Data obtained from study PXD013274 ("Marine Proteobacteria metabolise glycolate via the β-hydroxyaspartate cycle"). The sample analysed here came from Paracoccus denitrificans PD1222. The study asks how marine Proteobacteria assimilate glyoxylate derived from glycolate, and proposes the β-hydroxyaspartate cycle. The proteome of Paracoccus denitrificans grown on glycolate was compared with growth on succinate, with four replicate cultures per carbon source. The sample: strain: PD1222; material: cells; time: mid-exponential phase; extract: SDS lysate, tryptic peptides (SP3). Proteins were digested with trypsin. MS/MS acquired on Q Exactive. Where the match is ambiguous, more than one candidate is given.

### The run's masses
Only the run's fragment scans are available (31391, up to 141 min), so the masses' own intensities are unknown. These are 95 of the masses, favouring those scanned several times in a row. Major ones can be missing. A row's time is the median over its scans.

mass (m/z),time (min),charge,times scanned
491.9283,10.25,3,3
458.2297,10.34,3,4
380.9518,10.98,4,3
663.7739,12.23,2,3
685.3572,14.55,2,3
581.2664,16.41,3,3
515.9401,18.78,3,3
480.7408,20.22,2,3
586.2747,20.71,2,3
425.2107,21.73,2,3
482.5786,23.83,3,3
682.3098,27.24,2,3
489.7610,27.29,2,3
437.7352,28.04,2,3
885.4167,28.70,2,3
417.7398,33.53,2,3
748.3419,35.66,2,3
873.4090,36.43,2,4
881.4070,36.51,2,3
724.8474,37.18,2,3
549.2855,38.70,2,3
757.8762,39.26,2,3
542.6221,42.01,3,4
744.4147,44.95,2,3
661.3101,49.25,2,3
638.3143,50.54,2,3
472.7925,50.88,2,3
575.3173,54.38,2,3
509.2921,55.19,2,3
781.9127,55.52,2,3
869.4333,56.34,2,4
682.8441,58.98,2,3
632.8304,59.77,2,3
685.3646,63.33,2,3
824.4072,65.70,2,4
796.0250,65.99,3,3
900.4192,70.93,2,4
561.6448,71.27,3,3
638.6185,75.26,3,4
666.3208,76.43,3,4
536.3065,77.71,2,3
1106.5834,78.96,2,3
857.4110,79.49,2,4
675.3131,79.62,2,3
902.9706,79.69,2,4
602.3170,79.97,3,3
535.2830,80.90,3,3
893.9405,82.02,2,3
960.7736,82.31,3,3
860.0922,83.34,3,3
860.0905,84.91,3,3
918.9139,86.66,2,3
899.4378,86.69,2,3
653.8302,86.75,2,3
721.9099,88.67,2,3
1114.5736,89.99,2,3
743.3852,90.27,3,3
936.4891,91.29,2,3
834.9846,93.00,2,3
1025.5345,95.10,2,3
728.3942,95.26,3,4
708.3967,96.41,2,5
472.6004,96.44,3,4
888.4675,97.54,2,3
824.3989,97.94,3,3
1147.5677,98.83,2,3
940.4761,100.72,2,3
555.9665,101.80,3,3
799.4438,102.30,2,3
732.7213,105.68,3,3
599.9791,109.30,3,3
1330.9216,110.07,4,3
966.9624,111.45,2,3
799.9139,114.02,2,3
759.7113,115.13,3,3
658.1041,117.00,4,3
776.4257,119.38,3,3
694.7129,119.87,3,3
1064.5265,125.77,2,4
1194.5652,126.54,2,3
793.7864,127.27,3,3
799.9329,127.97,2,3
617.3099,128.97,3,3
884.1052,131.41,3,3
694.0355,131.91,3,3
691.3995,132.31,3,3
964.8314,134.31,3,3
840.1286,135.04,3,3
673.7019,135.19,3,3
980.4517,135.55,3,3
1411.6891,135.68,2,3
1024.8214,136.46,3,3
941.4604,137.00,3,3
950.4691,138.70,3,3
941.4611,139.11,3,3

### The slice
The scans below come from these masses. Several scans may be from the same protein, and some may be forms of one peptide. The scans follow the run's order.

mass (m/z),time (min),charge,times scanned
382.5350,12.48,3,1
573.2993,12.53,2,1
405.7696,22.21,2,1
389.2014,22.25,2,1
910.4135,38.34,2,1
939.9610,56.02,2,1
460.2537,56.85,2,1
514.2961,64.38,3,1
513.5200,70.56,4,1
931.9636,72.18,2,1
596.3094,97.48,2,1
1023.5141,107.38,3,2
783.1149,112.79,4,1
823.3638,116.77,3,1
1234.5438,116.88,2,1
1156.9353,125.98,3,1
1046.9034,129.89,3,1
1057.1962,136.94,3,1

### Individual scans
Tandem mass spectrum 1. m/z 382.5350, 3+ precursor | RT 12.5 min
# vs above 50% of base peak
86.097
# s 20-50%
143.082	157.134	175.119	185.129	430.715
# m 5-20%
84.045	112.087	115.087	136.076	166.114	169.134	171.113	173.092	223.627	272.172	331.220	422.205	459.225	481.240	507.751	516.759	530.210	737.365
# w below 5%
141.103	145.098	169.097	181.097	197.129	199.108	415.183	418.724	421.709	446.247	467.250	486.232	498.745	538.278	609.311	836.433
Ions assigned: y1 +R (175.119); y2 +R (331.220); y2^2 (166.114); y3 +D (446.247); y3^2 (223.627); y7^2 (430.715); y8^2 +T (481.240); y9^2 +A (516.759); b2 +LA (185.129); y7-18^2 (421.709); y7-17^2 (422.205); y9-18^2 (507.751); a2 (157.134); int. AT-28 (145.098); int. TP-28 (171.113); int. AT (173.092); int. TP-18 (181.097); int. TP (199.108); int. PTTD (415.183); int. PTTDD (530.210); immonium L/I (86.097); immonium R-17 (112.087)
Candidates, best first:
  LATPTTDDRR 99%
Protein: Tryptophan synthase alpha chain (trpA, A1AYV3)

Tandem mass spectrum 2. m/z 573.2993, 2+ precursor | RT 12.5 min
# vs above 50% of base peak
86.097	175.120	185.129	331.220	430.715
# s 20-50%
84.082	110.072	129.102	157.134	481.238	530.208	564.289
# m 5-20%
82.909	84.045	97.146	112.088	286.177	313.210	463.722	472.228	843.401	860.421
Same neutral mass as scan 1, in a different charge state and at about the same time. Shared peaks include that scan's b2, y1, y2, y7^2 and y8^2.
Ions assigned: y1 +R (175.120); y2 +R (331.220); y7 (860.421); y7^2 (430.715); y8^2 +T (481.238); b2 +LA (185.129); b3 +T (286.177); y2-18 (313.210); y7-17 (843.401); a2 (157.134); precursor-18^2 (564.289); int. PTTDD (530.208); immonium L/I (86.097); immonium R-17 (112.088)
Candidates, best first:
  LATPTTDDRR 90%
Protein: Tryptophan synthase alpha chain (trpA, A1AYV3)

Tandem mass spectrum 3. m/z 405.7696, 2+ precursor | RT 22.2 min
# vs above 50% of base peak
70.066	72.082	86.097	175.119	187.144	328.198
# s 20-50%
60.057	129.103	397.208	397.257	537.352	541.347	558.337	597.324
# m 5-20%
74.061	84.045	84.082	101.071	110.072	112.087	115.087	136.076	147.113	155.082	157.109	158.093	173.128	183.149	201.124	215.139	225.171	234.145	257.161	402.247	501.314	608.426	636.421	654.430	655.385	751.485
Ions assigned: y1 +R (175.119); y5 (541.347); y6 +L (654.430); b5 (537.352); b6 +V (636.421); y1-18 (157.109); y1-17 (158.093); y2-17 (257.161); a6 (608.426); precursor-17^2 (397.257); immonium P (70.066); immonium V (72.082); immonium L/I (86.097); immonium R-17 (112.087)
Candidates, best first:
  RLPAVVR 98%
Protein: Tryptophan synthase alpha chain (trpA, A1AYV3)
Probably co-isolated: GVPGVVQR (2+, m/z 406.24): y3 (402.247); y4 (501.314); y5 (558.337); y6 (655.385)

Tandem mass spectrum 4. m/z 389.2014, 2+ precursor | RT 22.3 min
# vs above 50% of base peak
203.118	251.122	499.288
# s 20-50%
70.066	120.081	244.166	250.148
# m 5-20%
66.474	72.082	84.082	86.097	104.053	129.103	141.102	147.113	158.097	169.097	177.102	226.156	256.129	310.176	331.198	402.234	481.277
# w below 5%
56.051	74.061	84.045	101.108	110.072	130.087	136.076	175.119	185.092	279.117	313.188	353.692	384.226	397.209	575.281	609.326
Ions assigned: y1 +K (147.113); y2 +P (244.166); y3 +S (331.198); y4 +A (402.234); y5 +P (499.288); y5^2 (250.148); b2 +FM (279.117); y1-18 (129.103); y1-17 (130.087); y2-18 (226.156); y3-18 (313.188); y4-18 (384.226); y5-18 (481.277); a2 (251.122); int. PA-28 (141.102); int. PA (169.097); int. SP (185.092); int. PAS (256.129); immonium P (70.066); immonium K-17 (84.082); immonium K (101.108); immonium M (104.053); immonium F (120.081)
Candidates, best first:
  FMPASPK 99%
Protein: 2,3-bisphosphoglycerate-independent phosphoglycerate mutase (gpmI, A1B4Z9)

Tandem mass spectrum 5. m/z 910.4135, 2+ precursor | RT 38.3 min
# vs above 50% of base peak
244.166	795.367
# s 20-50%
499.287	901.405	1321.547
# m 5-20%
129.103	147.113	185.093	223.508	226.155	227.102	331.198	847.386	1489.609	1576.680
Against scan 4, this peptide measures about 1042.42 Da heavier. Recurring here: scan 4's y1, y2, y3 and y5. Shifted by that mass: that scan's b2 to 1321.547 (b11 here).
Ions assigned: y1 +K (147.113); y2 +P (244.166); y3 +S (331.198); y5 +PA (499.287); y14^2 (795.367); b11 (1321.547); y1-18 (129.103); y2-18 (226.155); precursor-18^2 (901.405); int. SP (185.093); int. PE (227.102)
Candidates, best first:
  ETPEEGEDRFMPASPK 90%
Protein: 2,3-bisphosphoglycerate-independent phosphoglycerate mutase (gpmI, A1B4Z9)

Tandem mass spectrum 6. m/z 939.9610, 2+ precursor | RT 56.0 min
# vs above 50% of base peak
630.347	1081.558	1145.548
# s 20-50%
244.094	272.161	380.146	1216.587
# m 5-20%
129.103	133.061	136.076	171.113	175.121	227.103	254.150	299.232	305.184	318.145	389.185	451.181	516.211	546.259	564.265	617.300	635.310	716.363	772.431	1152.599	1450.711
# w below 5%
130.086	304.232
Ions assigned: y3 +SAK (305.184); y6 +PEV (630.347); y8 +AA (772.431); y11 +PEM(ox) (1145.548); y12 +A (1216.587); b2 +VA (171.113); b3 +T (272.161); y1-18 (129.103); y1-17 (130.086); y11-64 (1081.558); y12-64 (1152.599); b3-18 (254.150); b7-18 (716.363); int. PE (227.103); int. TYD (380.146); int. ATYD (451.181); int. PEM(ox)AA (516.211); immonium Y (136.076)
Candidates, best first:
  VATYDLAPEM(ox)AAPEVSAK 90%
Protein: 2,3-bisphosphoglycerate-independent phosphoglycerate mutase (gpmI, A1B4Z9)

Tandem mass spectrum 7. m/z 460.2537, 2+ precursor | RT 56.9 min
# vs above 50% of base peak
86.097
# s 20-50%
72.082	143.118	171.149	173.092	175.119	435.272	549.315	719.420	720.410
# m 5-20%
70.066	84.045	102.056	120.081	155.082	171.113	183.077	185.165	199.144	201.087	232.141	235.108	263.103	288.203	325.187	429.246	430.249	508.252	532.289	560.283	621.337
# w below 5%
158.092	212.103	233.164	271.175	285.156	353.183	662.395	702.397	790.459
Ions assigned: y1 +R (175.119); y2 +I (288.203); y3 +F (435.272); y4 +N (549.315); y5 +L (662.395); y6 +G (719.420); y7 +A (790.459); b2 +EA (201.087); y1-17 (158.092); y2-17 (271.175); y4-17 (532.289); y6-17 (702.397); b2-18 (183.077); b4-18 (353.183); a1 (102.056); a2 (173.092); int. GL-28 (143.118); int. GL (171.113); int. GLN (285.156); immonium E-18 (84.045); immonium L/I (86.097); immonium F (120.081)
Candidates, best first:
  EAGLNFIR 99%
Protein: Tryptophan synthase alpha chain (trpA, A1AYV3)

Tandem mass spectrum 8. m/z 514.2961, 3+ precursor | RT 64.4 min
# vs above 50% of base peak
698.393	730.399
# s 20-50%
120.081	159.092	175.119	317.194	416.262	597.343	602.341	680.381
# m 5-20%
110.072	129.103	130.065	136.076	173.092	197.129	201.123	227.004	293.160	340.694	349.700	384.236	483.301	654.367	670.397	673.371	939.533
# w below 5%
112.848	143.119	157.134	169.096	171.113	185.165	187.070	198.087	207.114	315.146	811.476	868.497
Ions assigned: y1 +R (175.119); y3 +AA (317.194); y4 +V (416.262); y5 +W (602.341); y6 +A (673.371); y7 +G (730.399); b3 +RQV (384.236); b4 +V (483.301); b5 +N (597.343); b6 +T (698.393); b6^2 (349.700); b7 +L (811.476); b8 +G (868.497); b9 +A (939.533); y5-17^2 (293.160); b6-18 (680.381); b6-18^2 (340.694); a6 (670.397); int. LG-28 (143.119); int. LG (171.113); int. GAW (315.146); immonium W (159.092)
Candidates, best first:
  RQVVNTLGAWVAAR 99%
Protein: 2,3-bisphosphoglycerate-independent phosphoglycerate mutase (gpmI, A1B4Z9)

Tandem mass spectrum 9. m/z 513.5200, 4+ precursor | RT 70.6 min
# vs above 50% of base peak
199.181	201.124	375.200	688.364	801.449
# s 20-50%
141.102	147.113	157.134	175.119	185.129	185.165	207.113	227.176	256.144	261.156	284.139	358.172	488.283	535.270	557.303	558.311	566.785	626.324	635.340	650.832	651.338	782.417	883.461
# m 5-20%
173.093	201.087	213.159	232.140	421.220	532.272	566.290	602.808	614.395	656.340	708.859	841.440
Ions assigned: y1 +K (147.113); y3 +GG (261.156); y4 +N (375.200); y5 +L (488.283); y7 +FF (782.417); y8 +T (883.461); b2 +LA (185.129); b9^2 (535.270); b12^2 +VTF (708.859); y4-17 (358.172); b11-18^2 (626.324); a2 (157.134)
Candidates, best first:
  LAETEKYPHVTFFLNGGK 99%
Protein: 2,3-bisphosphoglycerate-independent phosphoglycerate mutase (gpmI, A1B4Z9)

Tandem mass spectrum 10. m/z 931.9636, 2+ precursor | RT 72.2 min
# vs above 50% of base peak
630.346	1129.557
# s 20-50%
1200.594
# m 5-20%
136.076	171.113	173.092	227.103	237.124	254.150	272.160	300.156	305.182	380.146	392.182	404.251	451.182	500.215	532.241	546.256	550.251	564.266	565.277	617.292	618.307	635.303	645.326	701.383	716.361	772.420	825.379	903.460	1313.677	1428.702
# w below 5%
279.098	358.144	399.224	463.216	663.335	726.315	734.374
Against scan 6, the neutral mass is about 15.99 Da lighter. Shared peaks include that scan's b2, b3, y3, y6 and y8. Shifted by that mass: that scan's y11 to 1129.557, y12 to 1200.594.
Ions assigned: y3 +SAK (305.182); y4 +V (404.251); y6 +PE (630.346); y7 +A (701.383); y8 +A (772.420); y9 +M (903.460); y11 +PE (1129.557); y11^2 (565.277); y12 +A (1200.594); y13 +L (1313.677); y14 +D (1428.702); b2 +VA (171.113); b3 +T (272.160); b5 +YD (550.251); b6 +L (663.335); b7 +A (734.374); b3-18 (254.150); b5-18 (532.241); b6-18 (645.326); b7-18 (716.361); int. AT (173.092); int. PE (227.103); int. YD (279.098); int. DLA (300.156); int. PEM (358.144); int. TYD (380.146); int. YDL (392.182); int. ATYD (451.182); int. YDLA (463.216); int. PEMAA (500.215); immonium Y (136.076)
Candidates, best first:
  VATYDLAPEMAAPEVSAK 99%
Protein: 2,3-bisphosphoglycerate-independent phosphoglycerate mutase (gpmI, A1B4Z9)

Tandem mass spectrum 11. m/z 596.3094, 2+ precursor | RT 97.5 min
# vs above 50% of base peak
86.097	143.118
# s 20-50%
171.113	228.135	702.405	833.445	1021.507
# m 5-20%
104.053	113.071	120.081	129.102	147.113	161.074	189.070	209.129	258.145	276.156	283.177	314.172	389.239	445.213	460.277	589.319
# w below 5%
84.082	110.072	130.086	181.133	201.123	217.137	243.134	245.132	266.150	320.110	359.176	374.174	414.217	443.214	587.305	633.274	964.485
Ions assigned: y1 +K (147.113); y2 +E (276.156); y3 +L (389.239); y4 +A (460.277); y5 +E (589.319); y6 +L (702.405); y7 +M (833.445); y8 +M (964.485); y9 +G (1021.507); b2 +GL (171.113); b3 +G (228.135); b4 +M (359.176); y1-18 (129.102); y1-17 (130.086); y2-18 (258.145); a2 (143.118); precursor-18^2 (587.305); int. GM-28 (161.074); int. GM (189.070); int. ML-28 (217.137); int. LE (243.134); int. ML (245.132); int. LEA (314.172); int. GMM (320.110); int. MLE (374.174); int. EALE (443.214); int. MLEA (445.213); immonium K-17 (84.082); immonium L/I (86.097); immonium M (104.053)
Candidates, best first:
  GLGMMLEALEK 99%
Protein: 2,3-bisphosphoglycerate-independent phosphoglycerate mutase (gpmI, A1B4Z9)

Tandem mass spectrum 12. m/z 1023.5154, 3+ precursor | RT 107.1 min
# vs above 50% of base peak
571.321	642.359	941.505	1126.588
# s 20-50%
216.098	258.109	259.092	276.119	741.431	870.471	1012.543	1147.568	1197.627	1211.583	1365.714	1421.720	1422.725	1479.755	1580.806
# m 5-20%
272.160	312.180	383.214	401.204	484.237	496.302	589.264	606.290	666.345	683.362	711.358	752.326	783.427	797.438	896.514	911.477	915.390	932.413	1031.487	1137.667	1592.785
Ions assigned: y5 (571.321); y6 +A (642.359); y7 +V (741.431); y8 +E (870.471); y9 +A (941.505); y10 +A (1012.543); y11 +N (1126.588); y12 +A (1197.627); y14 +PA (1365.714); y14^2 (683.362); y15 +G (1422.725); y16 +G (1479.755); y17 +T (1580.806); b2 +NT (216.098); b6 (606.290); b8 +YY (932.413); b9 +V (1031.487); b6-17 (589.264); b7-17 (752.326); b8-17 (915.390); int. TGI (272.160)
Candidates, best first:
  NTSGFVYYVSVTGITGGPAANAAEVAPEVAR 99%
Protein: Tryptophan synthase alpha chain (trpA, A1AYV3)

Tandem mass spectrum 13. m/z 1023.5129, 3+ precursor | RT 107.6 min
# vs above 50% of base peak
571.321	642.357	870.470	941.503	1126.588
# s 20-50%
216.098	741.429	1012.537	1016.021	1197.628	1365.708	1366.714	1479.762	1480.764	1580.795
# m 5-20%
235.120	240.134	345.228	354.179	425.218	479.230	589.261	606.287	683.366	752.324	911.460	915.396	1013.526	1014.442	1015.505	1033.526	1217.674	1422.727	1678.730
Same precursor as scan 12. The peaks in common include that scan's y10, y11, y12, y14, y14^2, y15, y16 and y17.
Ions assigned: y3 +VAR (345.228); y5 +PE (571.321); y6 +A (642.357); y7 +V (741.429); y8 +E (870.470); y9 +A (941.503); y10 +A (1012.537); y11 +N (1126.588); y12 +A (1197.628); y14 +PA (1365.708); y14^2 (683.366); y15 +G (1422.727); y16 +G (1479.762); y17 +T (1580.795); b2 +NT (216.098); b6 (606.287); b6-17 (589.261); b7-17 (752.324); b8-17 (915.396); b9-17 (1014.442); int. PAA (240.134); int. PAAN (354.179); int. PAANA (425.218); y14 isotope (1366.714); y16 isotope (1480.764)
Candidates, best first:
  NTSGFVYYVSVTGITGGPAANAAEVAPEVAR 99%
Protein: Tryptophan synthase alpha chain (trpA, A1AYV3)

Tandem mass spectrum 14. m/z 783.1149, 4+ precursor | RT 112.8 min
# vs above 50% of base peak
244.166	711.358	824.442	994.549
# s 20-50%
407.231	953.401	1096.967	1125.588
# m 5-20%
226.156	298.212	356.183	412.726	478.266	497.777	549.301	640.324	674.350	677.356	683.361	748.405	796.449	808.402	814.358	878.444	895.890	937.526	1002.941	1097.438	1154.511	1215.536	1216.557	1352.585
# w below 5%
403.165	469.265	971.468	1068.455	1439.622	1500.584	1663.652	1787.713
Ions assigned: y2 +PK (244.166); y3 +Y (407.231); y4 +A (478.266); y5 +A (549.301); y6 +Q (677.356); y7 +M (808.402); y8 +Y (971.468); y10 +DE (1215.536); y11 +H (1352.585); y12 +S (1439.622); y14^2 +ST (814.358); y15^2 +Y (895.890); y16^2 +D (953.401); y17^2 +V (1002.941); y18^2 +M (1068.455); y19^2 +G (1096.967); b5 (640.324); b6 +A (711.358); b6^2 (356.183); b7 +L (824.442); b7^2 (412.726); b8 +L (937.526); b8^2 (469.265); b9 +G (994.549); b9^2 (497.777); b10 +M (1125.588); y2-18 (226.156); a6 (683.361); a7 (796.449); int. ALL (298.212); int. GMVD (403.165)
Candidates, best first:
  RPEWAALLGMVDYSTSHDEYMQAAYPK 99%
Protein: 2,3-bisphosphoglycerate-independent phosphoglycerate mutase (gpmI, A1B4Z9)

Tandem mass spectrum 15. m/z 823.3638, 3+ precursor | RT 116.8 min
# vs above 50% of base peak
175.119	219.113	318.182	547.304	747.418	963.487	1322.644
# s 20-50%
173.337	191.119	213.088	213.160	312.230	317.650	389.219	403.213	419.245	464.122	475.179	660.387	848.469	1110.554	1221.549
Ions assigned: y1 +R (175.119); y3 +IM (419.245); y4 +Q (547.304); y5 +L (660.387); y6 +S (747.418); y7 +T (848.469); y8 +D (963.487); y9 +F (1110.554); y11 +PD (1322.644); b2 +AF (219.113); b3 +V (318.182); b4 +A (389.219); a2 (191.119); int. DP (213.088); int. DPDF (475.179)
Candidates, best first:
  AFVAYMMGC(cam)DPDFDTSLQIMR 99%
Protein: Tryptophan synthase alpha chain (trpA, A1AYV3)

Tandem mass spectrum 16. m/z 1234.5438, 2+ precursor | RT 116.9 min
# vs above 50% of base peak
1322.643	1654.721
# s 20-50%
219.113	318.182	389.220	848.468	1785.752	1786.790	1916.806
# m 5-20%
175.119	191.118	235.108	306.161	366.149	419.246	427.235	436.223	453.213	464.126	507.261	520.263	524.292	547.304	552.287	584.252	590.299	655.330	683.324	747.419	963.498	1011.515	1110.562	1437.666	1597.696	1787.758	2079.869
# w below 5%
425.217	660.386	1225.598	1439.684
Same neutral mass as scan 15, in a different charge state and at about the same time. The peaks in common include that scan's y3, y4, y5, y6, y7, y8, y9 and y11.
Ions assigned: y1 +R (175.119); y2 +M (306.161); y3 +I (419.246); y4 +Q (547.304); y5 +L (660.386); y6 +S (747.419); y7 +T (848.468); y8 +D (963.498); y9 +F (1110.562); y10 +D (1225.598); y11 +P (1322.643); y12 +D (1437.666); y13 +C(cam) (1597.696); y14 +G (1654.721); y15 +M (1785.752); y16 +M (1916.806); y17 +Y (2079.869); b2 +AF (219.113); b3 +V (318.182); b4 +A (389.220); b5 +Y (552.287); b6 +M (683.324); a2 (191.118); a5 (524.292); a6 (655.330); int. AY (235.108); int. AYM (366.149); int. MGC(cam)D (464.126)
Candidates, best first:
  AFVAYMMGC(cam)DPDFDTSLQIMR 99%
Protein: Tryptophan synthase alpha chain (trpA, A1AYV3)

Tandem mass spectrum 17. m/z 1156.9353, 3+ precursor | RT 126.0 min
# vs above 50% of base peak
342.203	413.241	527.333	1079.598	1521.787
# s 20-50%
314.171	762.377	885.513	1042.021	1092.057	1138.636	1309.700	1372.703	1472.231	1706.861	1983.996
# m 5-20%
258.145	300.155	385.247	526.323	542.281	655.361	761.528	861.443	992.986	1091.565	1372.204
Ions assigned: y5 (527.333); y9 (885.513); y11 +GH (1079.598); y13 +MV (1309.700); y15 +PD (1521.787); y17 +AN (1706.861); y19 +NY (1983.996); y20^2 +V (1042.021); y21^2 +V (1091.565); y26^2 (1372.204); y28^2 +EA (1472.231); b3 +LVE (342.203); b4 +A (413.241); b5 +I (526.323); b6 +E (655.361); a4 (385.247); int. GSL (258.145); int. VEA (300.155); int. EAI (314.171); y26^2 isotope (1372.703)
Candidates, best first:
  LVEAIEAGYDLIVVNYANPDMVGHTGSLPAAIR 90%
Protein: 2,3-bisphosphoglycerate-independent phosphoglycerate mutase (gpmI, A1B4Z9)

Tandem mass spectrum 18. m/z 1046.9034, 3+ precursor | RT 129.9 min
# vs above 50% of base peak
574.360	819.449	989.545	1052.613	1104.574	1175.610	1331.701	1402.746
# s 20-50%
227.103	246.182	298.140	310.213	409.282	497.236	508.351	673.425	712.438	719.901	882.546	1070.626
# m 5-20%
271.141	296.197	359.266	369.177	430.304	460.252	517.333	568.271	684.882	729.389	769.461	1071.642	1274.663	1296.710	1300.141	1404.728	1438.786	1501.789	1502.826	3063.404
Ions assigned: y2 +VK (246.182); y3 +I (359.266); y4 +A (430.304); y5 +S (517.333); y6 +G (574.360); y7 +V (673.425); y10 +GC(cam)V (989.545); y11 +D (1104.574); y12 +A (1175.610); y14 +GV (1331.701); y15 +A (1402.746); b3 +LPV (310.213); b4 +V (409.282); b5 +V (508.351); b7 +GF (712.438); b8 +G (769.461); b9 +I (882.546); b11 +ST (1070.626); b13 +PE (1296.710); b15 +AA (1438.786); b11-18 (1052.613); int. PE (227.103); int. AAQ (271.141); int. PVV (296.197); int. PEA (298.140); int. PEAA (369.177); int. PEAAQ (497.236); int. PEAAQA (568.271)
Candidates, best first:
  LPVVVGFGISTPEAAQAVAGVADGC(cam)VVGSAIVK 98%
Protein: Tryptophan synthase alpha chain (trpA, A1AYV3)

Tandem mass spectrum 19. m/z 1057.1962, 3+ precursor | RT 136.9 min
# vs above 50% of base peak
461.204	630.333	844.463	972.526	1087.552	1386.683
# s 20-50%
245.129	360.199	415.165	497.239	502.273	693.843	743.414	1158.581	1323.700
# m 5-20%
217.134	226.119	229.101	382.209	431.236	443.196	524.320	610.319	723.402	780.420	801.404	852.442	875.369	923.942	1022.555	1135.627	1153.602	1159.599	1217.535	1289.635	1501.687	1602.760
Ions assigned: y3 +GQR (360.199); y4 +A (431.236); y5 +A (502.273); y6 +Q (630.333); y7 +I (743.414); y8 +T (844.463); y10 +GA (972.526); y11 +D (1087.552); y12 +A (1158.581); y13 +M (1289.635); y14 +P (1386.683); y14^2 (693.843); y15 +D (1501.687); y16 +T (1602.760); y18^2 +PF (923.942); b9 (780.420); b11 +IE (1022.555); b12 +L (1135.627); b14 +GM (1323.700); int. PF-28 (217.134); int. PGA (226.119); int. MP (229.101); int. PF (245.129); int. PGAGV (382.209); int. DPMA (415.165); int. PFTD (461.204); int. PGAGVD (497.239)
Candidates, best first:
  GLPGAGVDIIELGMPFTDPMADGATIQAAGQR 99%
Protein: Tryptophan synthase alpha chain (trpA, A1AYV3)

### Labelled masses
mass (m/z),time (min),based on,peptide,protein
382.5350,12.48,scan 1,LATPTTDDRR,trpA
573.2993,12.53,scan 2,LATPTTDDRR,trpA
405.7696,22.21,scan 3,RLPAVVR,trpA
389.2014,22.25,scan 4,FMPASPK,gpmI
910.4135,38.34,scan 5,ETPEEGEDRFMPASPK,gpmI
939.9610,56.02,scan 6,VATYDLAPEM(ox)AAPEVSAK,gpmI
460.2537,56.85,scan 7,EAGLNFIR,trpA
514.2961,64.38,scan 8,RQVVNTLGAWVAAR,gpmI
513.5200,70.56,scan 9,LAETEKYPHVTFFLNGGK,gpmI
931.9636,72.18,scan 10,VATYDLAPEMAAPEVSAK,gpmI
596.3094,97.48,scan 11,GLGMMLEALEK,gpmI
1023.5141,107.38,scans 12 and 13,NTSGFVYYVSVTGITGGPAANAAEVAPEVAR,trpA
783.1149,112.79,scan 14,RPEWAALLGMVDYSTSHDEYMQAAYPK,gpmI
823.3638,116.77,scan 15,AFVAYMMGC(cam)DPDFDTSLQIMR,trpA
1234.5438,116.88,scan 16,AFVAYMMGC(cam)DPDFDTSLQIMR,trpA
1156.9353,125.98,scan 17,LVEAIEAGYDLIVVNYANPDMVGHTGSLPAAIR,gpmI
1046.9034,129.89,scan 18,LPVVVGFGISTPEAAQAVAGVADGC(cam)VVGSAIVK,trpA
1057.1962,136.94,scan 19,GLPGAGVDIIELGMPFTDPMADGATIQAAGQR,trpA

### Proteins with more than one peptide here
- Scans 1, 2, 3, 7, 12, 13, 15, 16, 18 and 19: 7 peptides of Tryptophan synthase alpha chain (trpA, A1AYV3). These scans cover residues 18-70, 147-201 and 208-240 of its 265 residues.
- Scans 4, 5, 6, 8, 9, 10, 11, 14 and 17: 8 peptides of 2,3-bisphosphoglycerate-independent phosphoglycerate mutase (gpmI, A1B4Z9). These scans cover residues 278-318, 325-409 and 417-427 of its 507 residues.